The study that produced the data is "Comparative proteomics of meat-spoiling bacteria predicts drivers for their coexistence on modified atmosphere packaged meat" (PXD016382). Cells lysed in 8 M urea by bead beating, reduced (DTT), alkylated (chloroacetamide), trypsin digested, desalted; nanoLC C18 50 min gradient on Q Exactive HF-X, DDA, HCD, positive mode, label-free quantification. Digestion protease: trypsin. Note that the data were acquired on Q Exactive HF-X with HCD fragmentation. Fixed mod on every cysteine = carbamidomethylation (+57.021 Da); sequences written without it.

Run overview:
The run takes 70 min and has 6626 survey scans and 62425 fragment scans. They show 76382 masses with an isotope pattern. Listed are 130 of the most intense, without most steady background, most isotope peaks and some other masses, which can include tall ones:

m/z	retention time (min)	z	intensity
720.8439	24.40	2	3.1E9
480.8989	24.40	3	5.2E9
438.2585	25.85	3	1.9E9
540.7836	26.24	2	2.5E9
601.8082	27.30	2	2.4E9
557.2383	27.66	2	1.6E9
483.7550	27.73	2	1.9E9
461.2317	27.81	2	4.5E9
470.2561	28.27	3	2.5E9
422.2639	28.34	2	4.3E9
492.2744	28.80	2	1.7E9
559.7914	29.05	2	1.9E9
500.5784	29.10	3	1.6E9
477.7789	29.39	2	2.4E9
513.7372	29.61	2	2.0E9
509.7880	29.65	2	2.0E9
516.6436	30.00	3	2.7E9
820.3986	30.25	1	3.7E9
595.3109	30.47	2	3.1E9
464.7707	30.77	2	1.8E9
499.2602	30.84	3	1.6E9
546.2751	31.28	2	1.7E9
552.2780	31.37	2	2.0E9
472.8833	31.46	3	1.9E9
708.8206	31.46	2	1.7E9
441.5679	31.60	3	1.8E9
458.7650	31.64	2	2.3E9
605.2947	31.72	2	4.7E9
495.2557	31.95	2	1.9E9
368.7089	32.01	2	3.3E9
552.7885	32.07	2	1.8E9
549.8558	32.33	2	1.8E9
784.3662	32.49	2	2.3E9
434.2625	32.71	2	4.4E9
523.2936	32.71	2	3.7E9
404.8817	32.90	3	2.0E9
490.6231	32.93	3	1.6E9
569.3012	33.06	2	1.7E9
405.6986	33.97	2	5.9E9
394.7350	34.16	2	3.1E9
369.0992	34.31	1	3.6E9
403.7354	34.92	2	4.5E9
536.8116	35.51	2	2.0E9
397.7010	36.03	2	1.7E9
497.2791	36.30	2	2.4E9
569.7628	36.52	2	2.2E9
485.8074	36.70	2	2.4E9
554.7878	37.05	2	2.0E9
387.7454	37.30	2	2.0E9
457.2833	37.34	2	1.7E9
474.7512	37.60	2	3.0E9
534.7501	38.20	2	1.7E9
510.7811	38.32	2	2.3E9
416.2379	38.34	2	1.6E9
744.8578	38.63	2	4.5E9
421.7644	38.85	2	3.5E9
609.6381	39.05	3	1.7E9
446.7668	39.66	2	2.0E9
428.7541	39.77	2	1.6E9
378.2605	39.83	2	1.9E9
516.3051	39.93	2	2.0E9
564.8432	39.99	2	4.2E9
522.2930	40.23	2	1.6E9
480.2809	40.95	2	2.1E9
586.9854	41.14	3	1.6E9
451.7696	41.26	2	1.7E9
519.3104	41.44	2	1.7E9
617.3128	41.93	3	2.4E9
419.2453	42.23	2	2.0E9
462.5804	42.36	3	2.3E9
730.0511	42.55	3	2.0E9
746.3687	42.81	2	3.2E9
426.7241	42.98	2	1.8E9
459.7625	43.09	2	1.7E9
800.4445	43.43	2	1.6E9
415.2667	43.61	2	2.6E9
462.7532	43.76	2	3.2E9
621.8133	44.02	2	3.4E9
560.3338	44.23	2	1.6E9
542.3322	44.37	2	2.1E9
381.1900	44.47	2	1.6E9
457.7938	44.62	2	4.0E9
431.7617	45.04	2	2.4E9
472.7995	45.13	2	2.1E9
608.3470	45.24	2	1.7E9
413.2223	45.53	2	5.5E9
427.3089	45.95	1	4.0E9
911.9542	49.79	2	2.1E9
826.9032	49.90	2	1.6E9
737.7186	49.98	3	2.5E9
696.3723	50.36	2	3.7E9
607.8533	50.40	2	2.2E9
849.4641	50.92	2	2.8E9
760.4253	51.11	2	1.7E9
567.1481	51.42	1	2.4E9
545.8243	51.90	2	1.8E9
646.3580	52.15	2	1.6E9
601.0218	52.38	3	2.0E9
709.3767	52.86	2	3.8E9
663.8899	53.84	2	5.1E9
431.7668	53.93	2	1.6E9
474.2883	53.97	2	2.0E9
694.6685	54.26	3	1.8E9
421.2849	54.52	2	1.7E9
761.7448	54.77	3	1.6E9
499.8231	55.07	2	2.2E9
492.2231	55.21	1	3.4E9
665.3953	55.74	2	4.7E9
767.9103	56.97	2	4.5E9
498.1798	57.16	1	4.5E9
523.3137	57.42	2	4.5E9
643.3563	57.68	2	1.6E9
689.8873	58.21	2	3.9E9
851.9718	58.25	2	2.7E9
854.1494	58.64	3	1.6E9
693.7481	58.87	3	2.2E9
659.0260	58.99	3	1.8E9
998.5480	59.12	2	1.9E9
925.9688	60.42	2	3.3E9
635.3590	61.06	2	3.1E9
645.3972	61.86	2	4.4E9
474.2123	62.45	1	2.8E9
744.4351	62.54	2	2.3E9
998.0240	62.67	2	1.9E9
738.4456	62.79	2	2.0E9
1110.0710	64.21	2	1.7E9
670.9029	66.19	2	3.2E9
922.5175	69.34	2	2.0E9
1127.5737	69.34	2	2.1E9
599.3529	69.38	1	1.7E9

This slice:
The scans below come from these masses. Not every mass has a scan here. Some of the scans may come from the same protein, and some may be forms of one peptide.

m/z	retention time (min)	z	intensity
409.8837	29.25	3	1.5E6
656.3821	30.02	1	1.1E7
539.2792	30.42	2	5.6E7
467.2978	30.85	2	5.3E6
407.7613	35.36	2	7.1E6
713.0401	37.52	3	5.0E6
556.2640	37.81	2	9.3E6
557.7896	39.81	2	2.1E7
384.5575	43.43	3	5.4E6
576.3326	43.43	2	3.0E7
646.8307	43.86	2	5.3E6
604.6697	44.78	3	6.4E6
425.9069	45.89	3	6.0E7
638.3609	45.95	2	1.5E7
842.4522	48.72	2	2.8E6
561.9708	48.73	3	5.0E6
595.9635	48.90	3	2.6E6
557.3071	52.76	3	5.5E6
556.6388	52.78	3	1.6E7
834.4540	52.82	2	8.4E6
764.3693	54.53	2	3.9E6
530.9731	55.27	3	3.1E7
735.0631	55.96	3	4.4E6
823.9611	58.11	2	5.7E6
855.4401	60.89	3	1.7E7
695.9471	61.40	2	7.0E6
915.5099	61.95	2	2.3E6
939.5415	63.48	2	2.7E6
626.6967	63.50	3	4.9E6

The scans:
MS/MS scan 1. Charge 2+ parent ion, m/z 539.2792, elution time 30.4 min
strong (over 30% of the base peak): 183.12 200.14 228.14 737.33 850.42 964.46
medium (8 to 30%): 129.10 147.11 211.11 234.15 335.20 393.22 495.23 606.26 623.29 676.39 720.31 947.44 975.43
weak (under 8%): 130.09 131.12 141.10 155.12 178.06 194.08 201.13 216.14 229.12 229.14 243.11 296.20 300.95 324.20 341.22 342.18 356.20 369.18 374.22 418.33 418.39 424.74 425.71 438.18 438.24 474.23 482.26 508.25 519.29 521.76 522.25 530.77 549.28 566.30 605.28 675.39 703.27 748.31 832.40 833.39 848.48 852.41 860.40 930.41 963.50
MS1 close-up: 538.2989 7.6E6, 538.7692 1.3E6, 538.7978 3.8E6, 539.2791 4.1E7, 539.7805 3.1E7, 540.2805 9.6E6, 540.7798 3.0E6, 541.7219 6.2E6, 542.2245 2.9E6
Peak identities: y1-H2O at 129.10 | y1-NH3 at 130.09 | y1 at 147.11 | a2 at 200.14 | b2-NH3 at 211.11 | y2-H2O at 216.14 | b2 at 228.14 | y2 at 234.15 | NQ internal at 243.11 | b3-NH3 at 324.20 | y3 at 335.20 | b3 at 341.22 | NLN internal at 342.18 | LNQ internal at 356.20 | y7++ at 425.71 | b4-NH3 at 438.24 | y8-NH3++ at 474.23 | y4 at 495.23 | prec-NH3++ at 530.77 | b5-NH3 at 566.30 | y5-H2O at 605.28 | y5-NH3 at 606.26 | y5 at 623.29 | y6-NH3 at 720.31 | y6 at 737.33 | y7-H2O at 832.40 | y7-NH3 at 833.39 | y7 at 850.42 | y8-NH3 at 947.44 | y8 at 964.46
Sequence: LNLNQCTSK
Estimated probability: 99%
Next best: none

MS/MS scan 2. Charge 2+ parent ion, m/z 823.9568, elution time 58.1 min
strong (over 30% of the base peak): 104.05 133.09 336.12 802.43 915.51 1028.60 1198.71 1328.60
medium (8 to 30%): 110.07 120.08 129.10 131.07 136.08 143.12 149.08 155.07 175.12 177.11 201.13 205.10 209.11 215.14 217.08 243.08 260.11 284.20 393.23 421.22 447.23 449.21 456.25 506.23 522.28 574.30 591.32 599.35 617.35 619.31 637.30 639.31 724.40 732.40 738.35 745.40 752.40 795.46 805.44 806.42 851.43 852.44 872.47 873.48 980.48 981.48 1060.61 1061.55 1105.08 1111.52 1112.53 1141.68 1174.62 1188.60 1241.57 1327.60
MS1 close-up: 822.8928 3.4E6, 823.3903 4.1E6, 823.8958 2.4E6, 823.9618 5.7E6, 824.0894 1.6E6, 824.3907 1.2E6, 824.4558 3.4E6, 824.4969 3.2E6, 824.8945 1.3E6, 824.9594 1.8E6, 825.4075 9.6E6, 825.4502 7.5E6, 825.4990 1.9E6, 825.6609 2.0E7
Peak identities: Y immonium at 136.08 | y1 at 175.12 | IGL internal at 284.20 | b3 at 336.12 | y4 at 447.23 | b4 at 449.21 | b5 at 506.23 | a6 at 591.32 | y6 at 617.35 | b6 at 619.31 | b7 at 732.40 | y7 at 745.40 | y8 at 802.43 | y9 at 915.51 | y10 at 1028.60 | y11 at 1141.68 | y12 at 1198.71
Sequence: YGDIGLLLGQGIANSR
Estimated probability: 99%
Next best: none
Looks chimeric with: FGISEMEITDEAFR, 2+, precursor 822.90. Ions: b2 at 205.10 | y3 at 393.23 | y4 at 522.28 | y5 at 637.30 | y6 at 738.35 | y7 at 851.43 | y8 at 980.48 | y9 at 1111.52 | y11 at 1327.60

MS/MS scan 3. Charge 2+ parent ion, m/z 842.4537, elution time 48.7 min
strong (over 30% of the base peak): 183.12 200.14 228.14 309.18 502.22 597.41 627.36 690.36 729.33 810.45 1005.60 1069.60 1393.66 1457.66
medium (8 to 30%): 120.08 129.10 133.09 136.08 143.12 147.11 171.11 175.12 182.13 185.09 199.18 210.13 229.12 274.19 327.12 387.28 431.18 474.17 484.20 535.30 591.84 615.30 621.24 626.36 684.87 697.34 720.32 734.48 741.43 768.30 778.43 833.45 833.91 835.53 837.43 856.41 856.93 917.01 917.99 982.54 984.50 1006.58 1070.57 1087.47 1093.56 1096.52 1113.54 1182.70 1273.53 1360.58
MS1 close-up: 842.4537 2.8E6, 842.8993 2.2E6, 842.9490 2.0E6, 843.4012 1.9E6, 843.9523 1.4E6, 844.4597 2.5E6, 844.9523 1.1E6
Peak identities: y1 at 175.12 | y2 at 274.19 | y3 at 387.28 | b4 at 431.18 | b5-H2O at 484.20 | b5 at 502.22 | y9++ at 535.30 | y10++ at 591.84 | y5 at 597.41 | b6 at 615.30 | y11++ at 627.36 | y12++ at 684.87 | y6 at 734.48 | y13++ at 741.43 | prec-CH4SO++ at 810.45 | prec-H2O++ at 833.45 | y7 at 835.53 | y8 at 982.54 | y9-CH4SO at 1005.60 | y9 at 1069.60 | b10 at 1087.47 | y10 at 1182.70
Sequence: SDLDALSM[+15.9949]THPILVR
Estimated probability: 99%
Next best: none
Looks chimeric with: QVPSCEFFPM[+15.9949]EAVK, 2+, precursor 842.90. Ions: y1 at 147.11 | b2 at 228.14 | y6 at 690.36 | y7 at 837.43 | y8 at 984.50 | y9 at 1113.54 | y12 at 1457.66

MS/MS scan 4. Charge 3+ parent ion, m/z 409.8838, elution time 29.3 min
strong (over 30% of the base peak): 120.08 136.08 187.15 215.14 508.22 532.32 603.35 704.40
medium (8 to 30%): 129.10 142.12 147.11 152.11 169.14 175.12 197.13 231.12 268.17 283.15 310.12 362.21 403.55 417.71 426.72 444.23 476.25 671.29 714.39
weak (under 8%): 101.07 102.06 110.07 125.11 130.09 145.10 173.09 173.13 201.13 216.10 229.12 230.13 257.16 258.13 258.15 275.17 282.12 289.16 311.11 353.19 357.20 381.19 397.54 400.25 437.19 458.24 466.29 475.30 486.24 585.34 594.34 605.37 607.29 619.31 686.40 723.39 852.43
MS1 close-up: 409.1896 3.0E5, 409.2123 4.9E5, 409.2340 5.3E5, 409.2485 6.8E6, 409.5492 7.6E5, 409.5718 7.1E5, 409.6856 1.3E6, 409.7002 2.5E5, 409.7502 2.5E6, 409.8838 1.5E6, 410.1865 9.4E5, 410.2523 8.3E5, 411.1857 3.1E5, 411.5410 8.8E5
Peak identities: a1 at 101.07 | E immonium at 102.06 | F immonium at 120.08 | y1-H2O at 129.10 | y1-NH3 at 130.09 | Y immonium at 136.08 | y1 at 147.11 | b2-H2O at 258.13 | y4-NH3++ at 289.16 | y5-H2O++ at 353.19 | b3-H2O at 357.20 | prec-H2O+++ at 403.55 | y6-H2O++ at 417.71 | y6++ at 426.72 | y3 at 466.29 | y7++ at 476.25 | b4-H2O at 486.24 | y4 at 594.34 | y5 at 723.39 | y6 at 852.43
Sequence: QFVEEQYRK as its M+1 isotope
Estimated probability: 99%
Next best: none

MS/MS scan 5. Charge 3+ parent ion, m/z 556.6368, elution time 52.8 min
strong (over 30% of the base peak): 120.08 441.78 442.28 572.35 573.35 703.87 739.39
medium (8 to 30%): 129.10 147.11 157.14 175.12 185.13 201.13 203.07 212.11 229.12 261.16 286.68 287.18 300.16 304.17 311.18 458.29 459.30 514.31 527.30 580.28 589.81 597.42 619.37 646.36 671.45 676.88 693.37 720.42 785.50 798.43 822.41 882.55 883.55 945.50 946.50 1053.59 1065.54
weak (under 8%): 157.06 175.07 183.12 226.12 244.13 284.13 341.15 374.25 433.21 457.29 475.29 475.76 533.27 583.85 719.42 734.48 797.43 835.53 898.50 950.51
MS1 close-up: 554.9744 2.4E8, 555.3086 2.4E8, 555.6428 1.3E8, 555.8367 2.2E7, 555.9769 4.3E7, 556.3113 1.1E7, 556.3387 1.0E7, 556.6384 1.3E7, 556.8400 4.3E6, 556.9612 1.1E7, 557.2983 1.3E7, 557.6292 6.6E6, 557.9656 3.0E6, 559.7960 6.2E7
Relative to scan 3, the neutral mass is about 16.00 Da lighter. The peaks in common include that scan's y1, y5, y6 and y7. Moved by the same mass, divided by the ion's charge: that scan's y9 to 1053.59, y9++ to 527.30, y10++ to 583.85, y11++ to 619.37, y12++ to 676.88.
Peak identities: a2 at 175.07 | y1 at 175.12 | b2 at 203.07 | y9++ at 527.30 | y10++ at 583.85 | y5 at 597.42 | y11++ at 619.37 | y12++ at 676.88 | y6 at 734.48 | y7 at 835.53 | y9 at 1053.59
Sequence: SDLDALSMTHPILVR
Estimated probability: 90%
Next best: none

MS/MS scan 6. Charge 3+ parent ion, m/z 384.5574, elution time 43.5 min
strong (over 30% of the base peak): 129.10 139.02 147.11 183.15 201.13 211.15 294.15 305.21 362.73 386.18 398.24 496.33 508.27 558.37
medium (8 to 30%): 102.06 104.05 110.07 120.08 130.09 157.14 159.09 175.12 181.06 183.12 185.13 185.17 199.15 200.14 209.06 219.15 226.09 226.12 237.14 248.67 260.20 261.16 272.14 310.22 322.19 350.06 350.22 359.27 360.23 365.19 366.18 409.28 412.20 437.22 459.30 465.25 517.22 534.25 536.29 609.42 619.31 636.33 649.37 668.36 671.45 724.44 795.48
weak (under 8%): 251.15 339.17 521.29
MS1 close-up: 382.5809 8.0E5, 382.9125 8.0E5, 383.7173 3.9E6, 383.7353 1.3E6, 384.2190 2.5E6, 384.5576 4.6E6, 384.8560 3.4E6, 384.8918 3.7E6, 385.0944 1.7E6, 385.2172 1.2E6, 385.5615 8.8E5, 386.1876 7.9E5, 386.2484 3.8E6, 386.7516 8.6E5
Peak identities: a1 at 102.06 | H immonium at 110.07 | y1-H2O at 129.10 | y1-NH3 at 130.09 | y1 at 147.11 | b2-H2O at 226.09 | y4++ at 248.67 | y2 at 260.20 | y5++ at 305.21 | b3-H2O at 339.17 | IHV internal at 350.22 | y3 at 359.27 | y6++ at 362.73 | DIH internal at 366.18 | y7++ at 398.24 | ADIH internal at 437.22 | DIHV internal at 465.25 | y4 at 496.33 | y5 at 609.42 | y6 at 724.44 | y7 at 795.48
Sequence: ENLADIHVLK
Estimated probability: 99%
Next best: none

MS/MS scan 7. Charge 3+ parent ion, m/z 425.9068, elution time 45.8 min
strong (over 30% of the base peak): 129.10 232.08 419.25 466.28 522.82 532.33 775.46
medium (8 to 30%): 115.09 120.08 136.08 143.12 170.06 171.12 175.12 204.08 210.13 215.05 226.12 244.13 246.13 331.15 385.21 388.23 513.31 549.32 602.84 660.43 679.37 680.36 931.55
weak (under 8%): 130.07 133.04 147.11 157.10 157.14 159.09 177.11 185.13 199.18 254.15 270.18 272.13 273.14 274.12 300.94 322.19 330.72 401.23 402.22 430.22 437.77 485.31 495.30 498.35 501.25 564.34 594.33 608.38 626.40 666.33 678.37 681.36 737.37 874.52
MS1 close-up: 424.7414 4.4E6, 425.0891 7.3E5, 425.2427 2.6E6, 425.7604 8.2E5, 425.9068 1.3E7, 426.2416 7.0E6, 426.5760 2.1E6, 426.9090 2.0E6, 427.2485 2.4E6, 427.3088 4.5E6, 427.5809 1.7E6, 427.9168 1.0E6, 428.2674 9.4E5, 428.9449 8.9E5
Peak identities: F immonium at 120.08 | GV-CO internal at 129.10 | C(cam) immonium at 133.04 | LG-CO internal at 143.12 | GV internal at 157.10 | LG internal at 171.12 | y1 at 175.12 | a2 at 204.08 | y3++ at 210.13 | b2 at 232.08 | DK internal at 244.13 | CL-CO internal at 246.13 | LGV internal at 270.18 | GVD internal at 272.13 | CL internal at 274.12 | y2 at 322.19 | y5++ at 330.72 | CLG internal at 331.15 | LGVD internal at 385.21 | y6++ at 388.23 | y3-H2O at 401.23 | y3-NH3 at 402.22 | y3 at 419.25 | CLGV internal at 430.22 | y7++ at 437.77 | y8++ at 466.28 | b5 at 501.25 | y9++ at 522.82 | y4 at 532.33 | y10-NH3++ at 594.33 | y10++ at 602.84 | y5 at 660.43 | y6 at 775.46 | y7 at 874.52 | y8 at 931.55
Sequence: ACLGVDKLPFR
Estimated probability: 99%
Next best: none

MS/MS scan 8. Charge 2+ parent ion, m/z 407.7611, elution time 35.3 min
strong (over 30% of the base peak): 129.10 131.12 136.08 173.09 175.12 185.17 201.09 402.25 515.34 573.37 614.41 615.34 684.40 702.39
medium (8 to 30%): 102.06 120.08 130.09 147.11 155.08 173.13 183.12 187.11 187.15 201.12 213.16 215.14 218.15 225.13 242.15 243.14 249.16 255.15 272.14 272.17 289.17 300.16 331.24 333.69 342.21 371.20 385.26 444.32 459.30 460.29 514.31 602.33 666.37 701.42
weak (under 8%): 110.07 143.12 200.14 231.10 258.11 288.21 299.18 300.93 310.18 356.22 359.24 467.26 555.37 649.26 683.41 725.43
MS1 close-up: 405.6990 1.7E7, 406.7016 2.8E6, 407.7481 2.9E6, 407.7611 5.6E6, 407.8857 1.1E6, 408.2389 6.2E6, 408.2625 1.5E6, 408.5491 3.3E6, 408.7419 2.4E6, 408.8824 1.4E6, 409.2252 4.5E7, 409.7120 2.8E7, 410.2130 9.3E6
Peak identities: E immonium at 102.06 | y1-H2O at 129.10 | y1-NH3 at 130.09 | y1 at 147.11 | y2-H2O at 200.14 | y2-NH3 at 201.12 | y2 at 218.15 | b2-NH3 at 225.13 | b2 at 242.15 | y3 at 331.24 | y6-H2O++ at 342.21 | EII internal at 356.22 | b3 at 371.20 | y4 at 444.32 | b4-NH3 at 467.26 | y5 at 573.37 | y6-NH3 at 684.40 | y6 at 701.42
Sequence: LQEIIAK
Estimated probability: 50%
Next best: IQEIIAK, 50%
Looks chimeric with: AEVLLNR, 2+, precursor 407.75. Ions: y1 at 175.12 | b2 at 201.09 | y2 at 289.17 | b3 at 300.16 | y3 at 402.25 | y4 at 515.34 | y5 at 614.41

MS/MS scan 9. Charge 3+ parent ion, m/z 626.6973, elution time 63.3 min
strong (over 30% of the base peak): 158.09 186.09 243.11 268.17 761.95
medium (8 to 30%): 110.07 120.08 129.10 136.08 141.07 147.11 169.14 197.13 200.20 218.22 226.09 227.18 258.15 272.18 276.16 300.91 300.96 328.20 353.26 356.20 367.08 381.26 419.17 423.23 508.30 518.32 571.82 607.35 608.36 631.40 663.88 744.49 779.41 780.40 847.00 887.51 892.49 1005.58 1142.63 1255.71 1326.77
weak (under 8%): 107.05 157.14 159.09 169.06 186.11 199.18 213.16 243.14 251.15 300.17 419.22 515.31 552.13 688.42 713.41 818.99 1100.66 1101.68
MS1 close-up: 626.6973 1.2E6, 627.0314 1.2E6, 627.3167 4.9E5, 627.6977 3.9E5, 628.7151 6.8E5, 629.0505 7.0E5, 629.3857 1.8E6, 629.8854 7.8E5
Peak identities: H immonium at 110.07 | F immonium at 120.08 | y1-H2O at 129.10 | y1 at 147.11 | a2 at 158.09 | b2-NH3 at 169.06 | PV-CO internal at 169.14 | b2 at 186.09 | PV internal at 197.13 | IL-CO internal at 199.18 | b3-NH3 at 226.09 | IL internal at 227.18 | b3 at 243.11 | IH internal at 251.15 | y2-H2O at 258.15 | GLP internal at 268.17 | y2 at 276.16 | a4 at 328.20 | b4 at 356.20 | LPVA internal at 381.26 | y3 at 423.23 | PVAIH internal at 518.32 | y10++ at 571.82 | y5 at 607.35 | PVAIHI internal at 631.40 | y12++ at 663.88 | y13++ at 713.41 | y14++ at 761.95 | y7 at 779.41 | y16++ at 847.00 | y8 at 892.49 | y9 at 1005.58 | y10 at 1142.63 | y11 at 1255.71 | y12 at 1326.77
Sequence: NAGLPVAIHILGDLAFEK
Estimated probability: 99%
Next best: none

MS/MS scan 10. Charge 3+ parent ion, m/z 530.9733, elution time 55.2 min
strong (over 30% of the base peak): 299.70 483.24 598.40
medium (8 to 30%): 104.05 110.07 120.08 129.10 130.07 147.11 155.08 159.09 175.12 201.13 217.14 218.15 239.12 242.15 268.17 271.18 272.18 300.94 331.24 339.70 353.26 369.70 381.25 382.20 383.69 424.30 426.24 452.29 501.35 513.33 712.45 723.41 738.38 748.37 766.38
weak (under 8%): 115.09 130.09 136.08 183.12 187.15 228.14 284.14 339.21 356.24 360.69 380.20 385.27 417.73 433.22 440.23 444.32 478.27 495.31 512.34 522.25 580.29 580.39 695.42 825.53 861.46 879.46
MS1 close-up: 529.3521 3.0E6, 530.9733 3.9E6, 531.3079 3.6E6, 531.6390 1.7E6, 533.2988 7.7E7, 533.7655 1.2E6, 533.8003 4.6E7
Peak identities: M immonium at 104.05 | H immonium at 110.07 | y1-H2O at 129.10 | y1-NH3 at 130.09 | y1 at 147.11 | PG internal at 155.08 | W immonium at 159.09 | y2-NH3 at 201.13 | a2 at 217.14 | y2 at 218.15 | LN internal at 228.14 | HT internal at 239.12 | PGL internal at 268.17 | PW internal at 284.14 | y6++ at 299.70 | y3 at 331.24 | PGLL internal at 381.25 | b3 at 382.20 | b6++ at 383.69 | b7++ at 440.23 | y4 at 444.32 | PGLLA internal at 452.29 | b4 at 483.24 | y5 at 501.35 | HTPW internal at 522.25 | y6 at 598.40 | y7-NH3 at 695.42 | y7 at 712.45 | a6 at 738.38 | b6-H2O at 748.37 | b6 at 766.38 | y8 at 825.53 | b7-H2O at 861.46 | b7 at 879.46
Sequence: MIHTPWLNPGLLAK
Estimated probability: 99%
Next best: none

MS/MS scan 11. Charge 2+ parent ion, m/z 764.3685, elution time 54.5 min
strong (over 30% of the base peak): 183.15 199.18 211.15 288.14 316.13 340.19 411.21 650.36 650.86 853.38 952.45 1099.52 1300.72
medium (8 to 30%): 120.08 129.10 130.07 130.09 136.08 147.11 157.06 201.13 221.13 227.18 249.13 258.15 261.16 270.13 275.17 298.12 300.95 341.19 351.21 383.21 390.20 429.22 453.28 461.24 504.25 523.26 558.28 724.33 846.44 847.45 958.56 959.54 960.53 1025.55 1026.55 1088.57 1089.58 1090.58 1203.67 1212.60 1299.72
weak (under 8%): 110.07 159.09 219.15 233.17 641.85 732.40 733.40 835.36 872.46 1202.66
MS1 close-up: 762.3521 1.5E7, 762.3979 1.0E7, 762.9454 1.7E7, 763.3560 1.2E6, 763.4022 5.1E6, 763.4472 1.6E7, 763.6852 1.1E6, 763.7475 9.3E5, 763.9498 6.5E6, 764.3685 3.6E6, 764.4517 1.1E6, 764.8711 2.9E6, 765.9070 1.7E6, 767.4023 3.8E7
Peak identities: F immonium at 120.08 | y1-H2O at 129.10 | y1-NH3 at 130.09 | Y immonium at 136.08 | y1 at 147.11 | W immonium at 159.09 | y2 at 261.16 | a2 at 288.14 | b2-H2O at 298.12 | b2 at 316.13 | y3 at 390.20 | b3-H2O at 411.21 | b3 at 429.22 | y4 at 504.25 | b4-H2O at 558.28 | y6 at 724.33 | y7-H2O at 835.36 | y7 at 853.38 | y8 at 952.45 | y9 at 1099.52 | y10 at 1212.60
Sequence: EWLFVEGYNENK
Estimated probability: 99%
Next best: none
Looks chimeric with: IIPLELNSALADQK, 2+, precursor 762.95. Ions: b2 at 227.18 | y2 at 275.17 | y4 at 461.24 | y7 at 732.40 | y8 at 846.44 | y10 at 1088.57

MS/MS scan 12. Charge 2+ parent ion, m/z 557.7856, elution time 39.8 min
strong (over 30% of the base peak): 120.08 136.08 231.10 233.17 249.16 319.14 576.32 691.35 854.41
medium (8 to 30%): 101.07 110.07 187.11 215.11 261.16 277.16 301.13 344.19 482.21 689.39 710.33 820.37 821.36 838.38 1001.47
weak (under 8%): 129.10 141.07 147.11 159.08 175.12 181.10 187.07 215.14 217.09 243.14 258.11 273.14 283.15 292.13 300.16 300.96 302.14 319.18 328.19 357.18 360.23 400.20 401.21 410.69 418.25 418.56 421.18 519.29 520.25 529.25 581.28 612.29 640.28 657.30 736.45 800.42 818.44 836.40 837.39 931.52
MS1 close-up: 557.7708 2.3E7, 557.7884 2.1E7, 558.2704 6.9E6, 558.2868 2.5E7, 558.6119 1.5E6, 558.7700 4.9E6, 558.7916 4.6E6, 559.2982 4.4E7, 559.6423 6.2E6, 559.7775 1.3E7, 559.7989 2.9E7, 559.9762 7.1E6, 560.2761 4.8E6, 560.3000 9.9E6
Peak identities: F immonium at 120.08 | Y immonium at 136.08 | GT-H2O internal at 141.07 | GT internal at 159.08 | y1 at 175.12 | a2 at 233.17 | b2 at 261.16 | y3 at 319.18 | y4-NH3 at 401.21 | y4 at 418.25 | y5 at 519.29 | y6 at 576.32 | y7 at 691.35 | y8-H2O at 836.40 | y8-NH3 at 837.39 | y8 at 854.41 | y9 at 1001.47
Sequence: IFYDGTVGSR
Estimated probability: 99%
Next best: none
Looks chimeric with: IYQEVYHY, 2+, precursor 557.77. Ions: b2 at 277.16 | y2 at 319.14 | y3 at 482.21 | y4 at 581.28 | y5 at 710.33 | y6 at 838.38

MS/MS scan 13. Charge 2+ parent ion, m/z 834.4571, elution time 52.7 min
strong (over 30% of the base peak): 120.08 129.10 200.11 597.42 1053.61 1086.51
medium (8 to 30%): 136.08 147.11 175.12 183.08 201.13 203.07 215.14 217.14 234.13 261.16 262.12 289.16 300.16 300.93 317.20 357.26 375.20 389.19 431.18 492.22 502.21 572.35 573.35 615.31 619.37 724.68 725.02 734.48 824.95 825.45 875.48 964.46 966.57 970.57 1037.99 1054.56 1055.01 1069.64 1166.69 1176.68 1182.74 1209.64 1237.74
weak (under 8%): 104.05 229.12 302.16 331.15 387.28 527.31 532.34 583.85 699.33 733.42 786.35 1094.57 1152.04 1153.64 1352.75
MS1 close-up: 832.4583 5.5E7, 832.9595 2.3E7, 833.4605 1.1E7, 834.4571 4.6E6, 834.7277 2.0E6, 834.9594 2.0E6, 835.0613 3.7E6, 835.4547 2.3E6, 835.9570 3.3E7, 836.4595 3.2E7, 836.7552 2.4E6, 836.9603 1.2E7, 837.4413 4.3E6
Same neutral mass as scan 5, in a different charge state and at about the same time. Shared peaks include scan 5's b2, y1, y5, y6, y9, y9++, y10++ and y11++.
Peak identities: M immonium at 104.05 | y1 at 175.12 | b2 at 203.07 | LDA internal at 300.16 | y3 at 387.28 | b4 at 431.18 | y9++ at 527.31 | y10++ at 583.85 | y5 at 597.42 | b6 at 615.31 | y11++ at 619.37 | y13++ at 733.42 | y6 at 734.48 | prec-H2O++ at 825.45 | y8 at 966.57 | y9 at 1053.61 | y10 at 1166.69 | y12 at 1352.75
Sequence: SDLDALSMTHPILVR
Estimated probability: 99%
Next best: none

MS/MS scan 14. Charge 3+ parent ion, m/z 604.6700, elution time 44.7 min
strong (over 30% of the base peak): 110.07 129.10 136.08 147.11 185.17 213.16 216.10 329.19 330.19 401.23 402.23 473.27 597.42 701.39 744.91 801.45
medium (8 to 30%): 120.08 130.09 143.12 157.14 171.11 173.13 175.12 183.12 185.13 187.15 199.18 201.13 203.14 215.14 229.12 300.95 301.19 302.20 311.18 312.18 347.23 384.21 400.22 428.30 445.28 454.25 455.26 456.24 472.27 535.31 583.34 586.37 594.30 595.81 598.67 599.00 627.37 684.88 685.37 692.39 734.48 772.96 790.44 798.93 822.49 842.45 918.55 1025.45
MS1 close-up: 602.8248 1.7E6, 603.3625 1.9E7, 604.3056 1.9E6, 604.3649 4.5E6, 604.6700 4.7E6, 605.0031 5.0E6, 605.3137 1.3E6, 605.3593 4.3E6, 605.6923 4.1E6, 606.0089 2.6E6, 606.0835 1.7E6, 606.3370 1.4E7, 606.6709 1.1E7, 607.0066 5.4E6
Relative to scan 3, this peptide measures about 128.10 Da heavier. Recurring here: scan 3's y1, y5, y6, y9++ and y11++.
Peak identities: H immonium at 110.07 | y1 at 175.12 | y9++ at 535.31 | prec-CH4SO+++ at 583.34 | y5 at 597.42 | prec-H2O+++ at 598.67 | prec-NH3+++ at 599.00 | y11++ at 627.37 | y12++ at 684.88 | y6 at 734.48 | y14++ at 798.93 | y15++ at 842.45
Sequence: KSDLDALSM[+15.9949]THPILVR
Estimated probability: 90%
Next best: none

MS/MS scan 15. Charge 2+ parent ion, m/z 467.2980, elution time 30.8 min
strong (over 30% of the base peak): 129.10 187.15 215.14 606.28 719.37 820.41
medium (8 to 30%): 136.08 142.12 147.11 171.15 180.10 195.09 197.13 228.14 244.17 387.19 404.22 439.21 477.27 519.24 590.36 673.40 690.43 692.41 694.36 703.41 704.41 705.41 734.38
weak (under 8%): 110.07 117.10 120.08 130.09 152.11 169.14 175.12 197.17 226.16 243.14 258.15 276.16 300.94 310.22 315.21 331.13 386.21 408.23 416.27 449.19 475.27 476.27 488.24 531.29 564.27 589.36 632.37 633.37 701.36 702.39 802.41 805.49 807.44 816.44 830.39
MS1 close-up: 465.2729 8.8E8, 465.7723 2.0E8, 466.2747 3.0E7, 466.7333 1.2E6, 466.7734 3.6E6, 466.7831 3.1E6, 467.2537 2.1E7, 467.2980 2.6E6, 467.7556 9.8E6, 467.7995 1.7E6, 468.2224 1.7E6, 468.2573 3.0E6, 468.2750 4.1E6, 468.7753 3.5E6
Peak identities: y1-H2O at 129.10 | y1-NH3 at 130.09 | Y immonium at 136.08 | y1 at 147.11 | y2-H2O at 226.16 | y2 at 244.17 | y3 at 315.21 | b6-NH3 at 673.40 | b6 at 690.43 | y6 at 692.41 | y7 at 805.49
Sequence: KITYIAPK
Estimated probability: 90%
Next best: none

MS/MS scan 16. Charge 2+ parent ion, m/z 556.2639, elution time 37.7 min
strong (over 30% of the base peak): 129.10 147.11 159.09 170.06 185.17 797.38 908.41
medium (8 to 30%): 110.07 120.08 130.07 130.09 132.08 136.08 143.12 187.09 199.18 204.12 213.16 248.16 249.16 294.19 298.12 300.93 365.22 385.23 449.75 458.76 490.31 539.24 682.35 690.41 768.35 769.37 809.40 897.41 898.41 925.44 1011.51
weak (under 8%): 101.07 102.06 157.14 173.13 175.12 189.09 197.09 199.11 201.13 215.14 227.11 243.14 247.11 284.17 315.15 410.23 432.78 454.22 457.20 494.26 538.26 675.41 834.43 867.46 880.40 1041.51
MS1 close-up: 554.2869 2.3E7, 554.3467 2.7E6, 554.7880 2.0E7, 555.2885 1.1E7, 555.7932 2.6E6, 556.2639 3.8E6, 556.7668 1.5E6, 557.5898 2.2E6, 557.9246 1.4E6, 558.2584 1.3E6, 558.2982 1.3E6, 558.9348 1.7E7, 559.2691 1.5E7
Peak identities: Q immonium at 101.07 | E immonium at 102.06 | F immonium at 120.08 | y1-H2O at 129.10 | y1-NH3 at 130.09 | y1 at 147.11 | W immonium at 159.09 | y2 at 294.19 | b2-NH3 at 298.12 | b2 at 315.15 | y3 at 365.22 | y8-H2O++ at 454.22 | y4 at 494.26 | y6 at 682.35 | y7 at 797.38 | y8-NH3 at 908.41 | y8 at 925.44
Sequence: WQDSTEAFK
Estimated probability: 99%
Next best: none

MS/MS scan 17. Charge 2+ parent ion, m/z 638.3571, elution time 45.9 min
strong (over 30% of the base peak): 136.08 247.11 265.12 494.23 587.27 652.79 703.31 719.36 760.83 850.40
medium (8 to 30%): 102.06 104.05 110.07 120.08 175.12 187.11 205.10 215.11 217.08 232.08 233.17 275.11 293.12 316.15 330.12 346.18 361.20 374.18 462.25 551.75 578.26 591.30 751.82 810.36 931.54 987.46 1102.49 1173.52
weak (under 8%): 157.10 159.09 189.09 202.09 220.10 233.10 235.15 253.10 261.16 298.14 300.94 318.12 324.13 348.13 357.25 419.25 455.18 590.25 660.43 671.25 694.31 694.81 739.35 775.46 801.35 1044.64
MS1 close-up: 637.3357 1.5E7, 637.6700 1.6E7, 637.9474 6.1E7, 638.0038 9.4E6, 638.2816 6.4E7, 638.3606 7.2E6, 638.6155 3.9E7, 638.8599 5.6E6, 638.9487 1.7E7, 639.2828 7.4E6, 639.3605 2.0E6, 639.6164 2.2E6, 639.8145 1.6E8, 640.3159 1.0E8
Same neutral mass as scan 7, at another charge and at about the same time. The peaks in common include scan 7's b2, y1, y3, y5, y6 and y8.
Peak identities: F immonium at 120.08 | y1 at 175.12 | b2 at 232.08 | y3 at 419.25 | y5 at 660.43 | y6 at 775.46 | y8 at 931.54 | y9 at 1044.64
Sequence: ACLGVDKLPFR
Estimated probability: 90%
Next best: none

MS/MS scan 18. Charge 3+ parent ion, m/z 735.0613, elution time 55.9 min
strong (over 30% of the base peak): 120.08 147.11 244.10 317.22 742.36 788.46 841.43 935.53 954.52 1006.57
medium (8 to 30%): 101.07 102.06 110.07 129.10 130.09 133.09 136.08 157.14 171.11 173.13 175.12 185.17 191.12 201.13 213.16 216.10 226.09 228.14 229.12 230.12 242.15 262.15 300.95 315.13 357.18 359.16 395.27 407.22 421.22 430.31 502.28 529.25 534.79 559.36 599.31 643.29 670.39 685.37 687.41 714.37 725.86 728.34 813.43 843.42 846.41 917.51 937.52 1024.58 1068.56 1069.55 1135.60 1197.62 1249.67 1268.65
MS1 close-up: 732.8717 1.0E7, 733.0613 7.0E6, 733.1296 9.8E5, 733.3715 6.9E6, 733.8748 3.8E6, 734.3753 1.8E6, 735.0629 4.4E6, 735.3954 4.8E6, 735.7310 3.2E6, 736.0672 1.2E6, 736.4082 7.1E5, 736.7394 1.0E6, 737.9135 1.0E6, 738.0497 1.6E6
Peak identities: Q immonium at 101.07 | E immonium at 102.06 | H immonium at 110.07 | F immonium at 120.08 | y1-H2O at 129.10 | y1-NH3 at 130.09 | Y immonium at 136.08 | y1 at 147.11 | IG internal at 171.11 | VI-CO internal at 185.17 | a2 at 201.13 | VI internal at 213.16 | NE-CO internal at 216.10 | NE-H2O internal at 226.09 | IN internal at 228.14 | b2 at 229.12 | TQ internal at 230.12 | NE internal at 244.10 | NEA internal at 315.13 | y3 at 317.22 | INE internal at 357.18 | TQE internal at 359.16 | b7++ at 421.22 | y4 at 430.31 | b9++ at 534.79 | y5 at 559.36 | b10++ at 599.31 | b5 at 643.29 | y6-NH3 at 670.39 | y6 at 687.41 | a6 at 714.37 | b6 at 742.36 | y7 at 788.46 | b7 at 841.43 | y8 at 935.53 | b8 at 954.52 | y9 at 1006.57 | b9 at 1068.56 | y10 at 1135.60 | y11 at 1249.67 | b11 at 1268.65
Sequence: IDYHNVVINEAFTQEIGIK
Estimated probability: 99%
Next best: none

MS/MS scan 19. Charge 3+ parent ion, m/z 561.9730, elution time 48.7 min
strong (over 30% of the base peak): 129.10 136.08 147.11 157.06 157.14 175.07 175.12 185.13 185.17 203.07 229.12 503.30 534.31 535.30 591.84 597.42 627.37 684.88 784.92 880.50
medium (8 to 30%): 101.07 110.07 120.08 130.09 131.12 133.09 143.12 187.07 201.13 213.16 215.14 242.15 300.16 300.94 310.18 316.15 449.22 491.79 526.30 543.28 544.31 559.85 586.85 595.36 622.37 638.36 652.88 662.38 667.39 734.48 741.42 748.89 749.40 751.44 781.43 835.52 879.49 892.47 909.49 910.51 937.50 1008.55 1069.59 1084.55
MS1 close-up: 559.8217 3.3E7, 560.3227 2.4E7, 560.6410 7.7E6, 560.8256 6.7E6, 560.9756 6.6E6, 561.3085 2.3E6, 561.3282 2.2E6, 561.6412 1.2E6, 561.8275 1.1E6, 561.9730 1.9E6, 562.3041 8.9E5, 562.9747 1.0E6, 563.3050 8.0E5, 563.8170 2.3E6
Same neutral mass as scan 3, at another charge and at about the same time. Shared peaks include that scan's y6, y7, y9, y9++, y10++, y11++, y12++ and y13++.
Peak identities: H immonium at 110.07 | a2 at 175.07 | y1 at 175.12 | b2 at 203.07 | LDA internal at 300.16 | b3 at 316.15 | y8++ at 491.79 | y9-CH4SO++ at 503.30 | y9-H2O++ at 526.30 | y9++ at 535.30 | y10++ at 591.84 | y11-CH4SO++ at 595.36 | y5 at 597.42 | y11++ at 627.37 | y12-CH4SO++ at 652.88 | y12++ at 684.88 | y6 at 734.48 | y13++ at 741.42 | y7 at 835.52 | y9 at 1069.59
Sequence: SDLDALSM[+15.9949]THPILVR
Estimated probability: 99%
Next best: none

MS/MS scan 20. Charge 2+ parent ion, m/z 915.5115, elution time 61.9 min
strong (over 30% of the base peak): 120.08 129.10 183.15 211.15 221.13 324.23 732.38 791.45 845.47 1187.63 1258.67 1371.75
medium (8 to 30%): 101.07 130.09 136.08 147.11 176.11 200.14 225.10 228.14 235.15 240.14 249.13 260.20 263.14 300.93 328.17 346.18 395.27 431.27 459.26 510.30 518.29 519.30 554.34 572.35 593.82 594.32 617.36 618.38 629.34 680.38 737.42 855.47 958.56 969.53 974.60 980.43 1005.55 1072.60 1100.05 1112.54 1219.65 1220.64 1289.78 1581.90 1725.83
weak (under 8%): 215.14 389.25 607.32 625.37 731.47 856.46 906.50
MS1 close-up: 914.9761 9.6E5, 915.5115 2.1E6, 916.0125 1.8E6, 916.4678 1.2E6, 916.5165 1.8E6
Peak identities: F immonium at 120.08 | y1-H2O at 129.10 | y1-NH3 at 130.09 | y1 at 147.11 | PI-CO internal at 183.15 | NL-CO internal at 200.14 | PI internal at 211.15 | a2 at 221.13 | NL internal at 228.14 | b2 at 249.13 | y2 at 260.20 | PIL internal at 324.23 | b3-H2O at 328.17 | b3 at 346.18 | y3 at 389.25 | PILA internal at 395.27 | a4 at 431.27 | b4 at 459.26 | PILAD internal at 510.30 | y4 at 518.29 | b5-H2O at 554.34 | b5 at 572.35 | y10++ at 594.32 | y5 at 617.36 | b6-H2O at 625.37 | y6 at 732.38 | y14++ at 791.45 | y7 at 845.47 | prec-H2O++ at 906.50 | y8 at 958.56 | y9 at 1072.60 | y10 at 1187.63 | y11 at 1258.67 | y12 at 1371.75 | y14 at 1581.90
Sequence: FTPILADNLIDVEEIK
Estimated probability: 99%
Next best: none

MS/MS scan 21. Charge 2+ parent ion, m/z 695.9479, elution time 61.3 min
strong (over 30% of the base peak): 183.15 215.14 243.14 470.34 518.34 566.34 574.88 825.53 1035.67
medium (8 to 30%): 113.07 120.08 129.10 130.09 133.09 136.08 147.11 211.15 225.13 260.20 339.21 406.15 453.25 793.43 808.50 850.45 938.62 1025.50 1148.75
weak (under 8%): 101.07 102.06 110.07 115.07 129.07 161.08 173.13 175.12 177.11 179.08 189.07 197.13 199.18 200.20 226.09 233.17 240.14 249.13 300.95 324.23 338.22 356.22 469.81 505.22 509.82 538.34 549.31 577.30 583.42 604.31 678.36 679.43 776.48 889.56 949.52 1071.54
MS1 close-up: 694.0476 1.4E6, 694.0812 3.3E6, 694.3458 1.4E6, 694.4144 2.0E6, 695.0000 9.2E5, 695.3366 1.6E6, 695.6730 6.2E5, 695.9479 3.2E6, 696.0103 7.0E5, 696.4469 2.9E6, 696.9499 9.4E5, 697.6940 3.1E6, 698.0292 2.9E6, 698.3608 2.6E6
Peak identities: Q immonium at 101.07 | a1 at 102.06 | y1-H2O at 129.10 | y1-NH3 at 130.09 | y1 at 147.11 | LP-CO internal at 183.15 | LP internal at 211.15 | a2 at 215.14 | b2-H2O at 225.13 | b2 at 243.14 | y2 at 260.20 | ILP internal at 324.23 | PIQ internal at 339.21 | b3 at 356.22 | PIQN internal at 453.25 | y8++ at 469.81 | y4 at 470.34 | y9-NH3++ at 509.82 | y9++ at 518.34 | PIQNI internal at 566.34 | y10++ at 574.88 | y5 at 583.42 | y7-NH3 at 808.50 | y7 at 825.53 | y8 at 938.62 | y9 at 1035.67 | y10 at 1148.75
Sequence: EILPIQNIPILK
Estimated probability: 99%
Next best: none

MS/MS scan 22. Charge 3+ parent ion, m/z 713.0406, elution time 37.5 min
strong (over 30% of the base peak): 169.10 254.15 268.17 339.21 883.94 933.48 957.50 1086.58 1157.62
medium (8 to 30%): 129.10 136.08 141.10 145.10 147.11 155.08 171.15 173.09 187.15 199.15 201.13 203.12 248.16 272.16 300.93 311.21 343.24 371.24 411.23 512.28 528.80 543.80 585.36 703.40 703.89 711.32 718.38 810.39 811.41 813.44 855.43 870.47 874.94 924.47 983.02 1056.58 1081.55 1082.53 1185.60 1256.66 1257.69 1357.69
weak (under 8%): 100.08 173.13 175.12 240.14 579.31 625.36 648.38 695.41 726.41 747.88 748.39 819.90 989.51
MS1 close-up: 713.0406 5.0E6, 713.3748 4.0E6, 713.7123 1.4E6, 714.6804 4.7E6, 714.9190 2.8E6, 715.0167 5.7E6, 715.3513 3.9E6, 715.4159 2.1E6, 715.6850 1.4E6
Peak identities: y1-H2O at 129.10 | Y immonium at 136.08 | a2 at 145.10 | y1 at 147.11 | b2-H2O at 155.08 | VV-CO internal at 171.15 | b2 at 173.09 | TV-CO internal at 173.13 | VV internal at 199.15 | TV internal at 201.13 | y2 at 248.16 | b3-H2O at 254.15 | b3 at 272.16 | a4 at 343.24 | b4 at 371.24 | y3 at 411.23 | y4 at 512.28 | y10++ at 528.80 | y5 at 625.36 | y6 at 726.41 | y14++ at 747.88 | y14++ isotope at 748.39 | y16-NH3++ at 811.41 | y7 at 813.44 | y16++ at 819.90 | y17++ at 855.43 | y8 at 870.47 | y18-H2O++ at 874.94 | y18++ at 883.94 | y19-H2O++ at 924.47 | y19++ at 933.48 | y9 at 957.50 | y20++ at 983.02 | y10 at 1056.58 | b12 at 1081.55 | y11 at 1185.60 | y12 at 1256.66 | y13 at 1357.69
Sequence: ATVVGAGSHTAEVSGSTITYTK
Estimated probability: 99%
Next best: none

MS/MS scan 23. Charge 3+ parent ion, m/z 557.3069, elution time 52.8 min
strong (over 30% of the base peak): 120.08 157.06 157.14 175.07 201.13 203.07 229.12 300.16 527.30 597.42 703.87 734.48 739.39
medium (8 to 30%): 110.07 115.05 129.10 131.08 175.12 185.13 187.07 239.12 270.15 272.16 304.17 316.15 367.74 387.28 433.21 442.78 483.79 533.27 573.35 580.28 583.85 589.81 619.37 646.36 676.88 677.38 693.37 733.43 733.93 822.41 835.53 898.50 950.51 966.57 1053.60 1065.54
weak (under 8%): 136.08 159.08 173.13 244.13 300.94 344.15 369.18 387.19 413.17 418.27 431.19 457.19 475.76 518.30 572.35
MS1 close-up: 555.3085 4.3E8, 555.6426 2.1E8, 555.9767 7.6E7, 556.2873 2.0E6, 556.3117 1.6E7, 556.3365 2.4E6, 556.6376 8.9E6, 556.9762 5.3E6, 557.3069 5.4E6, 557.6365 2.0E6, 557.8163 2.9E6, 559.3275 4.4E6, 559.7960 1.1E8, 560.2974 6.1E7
Peak identities: H immonium at 110.07 | a2 at 175.07 | y1 at 175.12 | b2 at 203.07 | ALS internal at 272.16 | LDA internal at 300.16 | b3 at 316.15 | DLD internal at 344.15 | y6++ at 367.74 | DALS internal at 387.19 | y3 at 387.28 | b4-H2O at 413.17 | y7++ at 418.27 | b4 at 431.19 | SMTH internal at 457.19 | y8++ at 483.79 | y9-H2O++ at 518.30 | y9++ at 527.30 | y10++ at 583.85 | y5 at 597.42 | y11++ at 619.37 | y12++ at 676.88 | y12++ isotope at 677.38 | y13++ at 733.43 | y13++ isotope at 733.93 | y6 at 734.48 | y7 at 835.53 | y8 at 966.57 | y9 at 1053.60
Sequence: SDLDALSMTHPILVR as its M+2 isotope
Estimated probability: 99%
Next best: none

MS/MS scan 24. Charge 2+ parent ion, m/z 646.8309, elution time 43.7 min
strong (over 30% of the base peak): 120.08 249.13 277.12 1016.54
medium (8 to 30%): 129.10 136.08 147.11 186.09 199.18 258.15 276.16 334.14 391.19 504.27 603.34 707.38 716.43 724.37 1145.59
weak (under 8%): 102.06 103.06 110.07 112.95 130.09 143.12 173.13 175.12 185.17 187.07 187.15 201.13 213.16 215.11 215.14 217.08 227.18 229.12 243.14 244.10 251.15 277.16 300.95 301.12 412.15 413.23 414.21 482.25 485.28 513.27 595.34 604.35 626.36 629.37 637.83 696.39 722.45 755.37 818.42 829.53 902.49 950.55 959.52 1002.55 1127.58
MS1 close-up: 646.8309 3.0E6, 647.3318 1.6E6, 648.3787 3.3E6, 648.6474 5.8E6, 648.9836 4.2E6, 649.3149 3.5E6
Peak identities: E immonium at 102.06 | F immonium at 120.08 | y1-H2O at 129.10 | y1-NH3 at 130.09 | y1 at 147.11 | IV-CO internal at 185.17 | EG internal at 187.07 | LD-CO internal at 201.13 | IV internal at 213.16 | EI-CO internal at 215.14 | LD internal at 229.12 | EI internal at 243.14 | EGG internal at 244.10 | a2 at 249.13 | y2-H2O at 258.15 | y2 at 276.16 | b2 at 277.12 | EGGG internal at 301.12 | b3 at 334.14 | y3 at 391.19 | y4 at 504.27 | y5 at 603.34 | prec-H2O++ at 637.83 | y6 at 716.43 | y9 at 959.52 | y10 at 1016.54 | y11-H2O at 1127.58 | y11 at 1145.59
Sequence: FEGGGEIVLDEK
Estimated probability: 99%
Next best: none

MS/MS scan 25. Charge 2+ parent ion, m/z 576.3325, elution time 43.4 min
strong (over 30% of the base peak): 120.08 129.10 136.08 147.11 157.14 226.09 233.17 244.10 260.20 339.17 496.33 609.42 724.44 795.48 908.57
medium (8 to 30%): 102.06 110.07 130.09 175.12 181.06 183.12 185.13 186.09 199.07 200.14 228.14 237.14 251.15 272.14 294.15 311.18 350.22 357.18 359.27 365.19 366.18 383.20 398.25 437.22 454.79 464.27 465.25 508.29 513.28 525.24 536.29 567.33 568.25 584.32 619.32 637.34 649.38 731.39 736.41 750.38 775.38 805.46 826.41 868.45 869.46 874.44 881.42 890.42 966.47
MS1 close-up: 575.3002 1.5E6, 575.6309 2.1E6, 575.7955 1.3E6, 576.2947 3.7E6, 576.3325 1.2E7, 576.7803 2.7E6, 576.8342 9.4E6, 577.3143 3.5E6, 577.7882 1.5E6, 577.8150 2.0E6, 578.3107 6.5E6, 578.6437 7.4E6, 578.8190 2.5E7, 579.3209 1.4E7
Same neutral mass as scan 6, in a different charge state and at about the same time. Recurring here: that scan's y1, y2, y3, y4, y5, y6, y7 and y7++.
Peak identities: a1 at 102.06 | H immonium at 110.07 | y1-H2O at 129.10 | y1-NH3 at 130.09 | y1 at 147.11 | LA-CO internal at 157.14 | LA internal at 185.13 | b2-H2O at 226.09 | HV internal at 237.14 | b2 at 244.10 | IH internal at 251.15 | y2 at 260.20 | b3-H2O at 339.17 | IHV internal at 350.22 | b3 at 357.18 | y3 at 359.27 | DIH internal at 366.18 | y7++ at 398.25 | ADIH internal at 437.22 | y8++ at 454.79 | DIHV internal at 465.25 | y4 at 496.33 | b5-H2O at 525.24 | prec-H2O++ at 567.33 | y5 at 609.42 | y6 at 724.44 | b7-H2O at 775.38 | y7 at 795.48 | y8 at 908.57
Sequence: ENLADIHVLK
Estimated probability: 99%
Next best: none
Looks chimeric with: INAENPAFHFAPSPGR, 3+, precursor 575.63. Ions: y1 at 175.12 | b2 at 228.14 | y5 at 513.28 | y6 at 584.32 | y7 at 731.39 | y8 at 868.45

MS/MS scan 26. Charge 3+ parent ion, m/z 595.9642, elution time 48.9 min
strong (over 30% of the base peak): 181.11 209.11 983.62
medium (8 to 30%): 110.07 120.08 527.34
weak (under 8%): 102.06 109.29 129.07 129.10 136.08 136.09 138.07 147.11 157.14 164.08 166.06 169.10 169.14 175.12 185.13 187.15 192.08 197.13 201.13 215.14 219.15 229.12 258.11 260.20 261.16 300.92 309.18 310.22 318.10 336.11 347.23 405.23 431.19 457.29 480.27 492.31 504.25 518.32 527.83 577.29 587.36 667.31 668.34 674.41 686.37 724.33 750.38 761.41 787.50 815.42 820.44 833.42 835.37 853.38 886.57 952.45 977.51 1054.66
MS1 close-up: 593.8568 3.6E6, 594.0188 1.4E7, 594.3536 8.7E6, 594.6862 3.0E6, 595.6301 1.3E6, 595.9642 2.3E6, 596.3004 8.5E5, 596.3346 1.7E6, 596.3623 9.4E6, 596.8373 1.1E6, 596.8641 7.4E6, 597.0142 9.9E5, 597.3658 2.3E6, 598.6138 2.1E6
Peak identities: a1 at 102.06 | F immonium at 120.08 | y1-H2O at 129.10 | Y immonium at 136.08 | y1 at 147.11 | y2 at 261.16 | y4 at 504.25 | y5 at 667.31 | b5-H2O at 668.34 | b5 at 686.37 | y6 at 724.33 | b6-H2O at 815.42 | b6 at 833.42 | y7-H2O at 835.37 | y7 at 853.38 | y8 at 952.45
Sequence: EKEWLFVEGYNENK as its M+1 isotope
Estimated probability: 90%
Next best: none

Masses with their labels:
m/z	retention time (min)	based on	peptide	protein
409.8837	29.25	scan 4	QFVEEQYRK as its M+1 isotope	eutA
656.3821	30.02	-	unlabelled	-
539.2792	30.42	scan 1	LNLNQCTSK	Amidohydrolase (A0AAW9K6H0)
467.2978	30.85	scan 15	KITYIAPK	eutA
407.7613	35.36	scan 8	LQEIIAK (I or L uncertain)	eutA
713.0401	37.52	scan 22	ATVVGAGSHTAEVSGSTITYTK	eutA
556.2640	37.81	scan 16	WQDSTEAFK	Amidohydrolase (A0AAW9K6H0)
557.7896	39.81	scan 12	IFYDGTVGSR	Amidohydrolase (A0AAW9K6H0)
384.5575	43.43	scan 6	ENLADIHVLK	Amidohydrolase (A0AAW9K6H0)
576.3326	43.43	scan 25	ENLADIHVLK	Amidohydrolase (A0AAW9K6H0)
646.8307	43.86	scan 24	FEGGGEIVLDEK	Amidohydrolase (A0AAW9K6H0)
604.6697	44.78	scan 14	KSDLDALSM[+15.9949]THPILVR	Amidohydrolase (A0AAW9K6H0)
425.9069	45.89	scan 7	ACLGVDKLPFR	Amidohydrolase (A0AAW9K6H0)
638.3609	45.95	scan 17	ACLGVDKLPFR	Amidohydrolase (A0AAW9K6H0)
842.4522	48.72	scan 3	SDLDALSM[+15.9949]THPILVR	Amidohydrolase (A0AAW9K6H0)
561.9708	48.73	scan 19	SDLDALSM[+15.9949]THPILVR	Amidohydrolase (A0AAW9K6H0)
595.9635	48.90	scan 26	EKEWLFVEGYNENK as its M+1 isotope	Amidohydrolase (A0AAW9K6H0)
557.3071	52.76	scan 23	SDLDALSMTHPILVR as its M+2 isotope	Amidohydrolase (A0AAW9K6H0)
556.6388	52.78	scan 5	SDLDALSMTHPILVR	Amidohydrolase (A0AAW9K6H0)
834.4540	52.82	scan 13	SDLDALSMTHPILVR	Amidohydrolase (A0AAW9K6H0)
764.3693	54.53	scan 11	EWLFVEGYNENK	Amidohydrolase (A0AAW9K6H0)
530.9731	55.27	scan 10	MIHTPWLNPGLLAK	Amidohydrolase (A0AAW9K6H0)
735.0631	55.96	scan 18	IDYHNVVINEAFTQEIGIK	Amidohydrolase (A0AAW9K6H0)
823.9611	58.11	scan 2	YGDIGLLLGQGIANSR	eutA
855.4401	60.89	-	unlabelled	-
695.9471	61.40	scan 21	EILPIQNIPILK	eutA
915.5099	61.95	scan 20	FTPILADNLIDVEEIK	eutA
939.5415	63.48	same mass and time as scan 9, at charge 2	NAGLPVAIHILGDLAFEK	Amidohydrolase (A0AAW9K6H0)
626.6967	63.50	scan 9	NAGLPVAIHILGDLAFEK	Amidohydrolase (A0AAW9K6H0)

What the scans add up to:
- Scans 1, 3, 5, 6, 7, 9, 10, 11, 12, 13, 14, 16, 17, 18, 19, 23, 24, 25 and 26: 13 peptides of Amidohydrolase (RAK27_16275, A0AAW9K6H0). These scans cover residues 77-85, 101-139, 141-159, 164-175, 241-251, 285-294, 328-345, 363-376 and 510-519 of its 529 residues.
- Scans 2, 4, 8, 15, 20, 21 and 22: 7 peptides of Ethanolamine ammonia-lyase reactivating factor EutA (eutA, A0AAW9JQH7). These scans cover residues 53-77, 188-202, 281-296 and 312-345 of its 476 residues.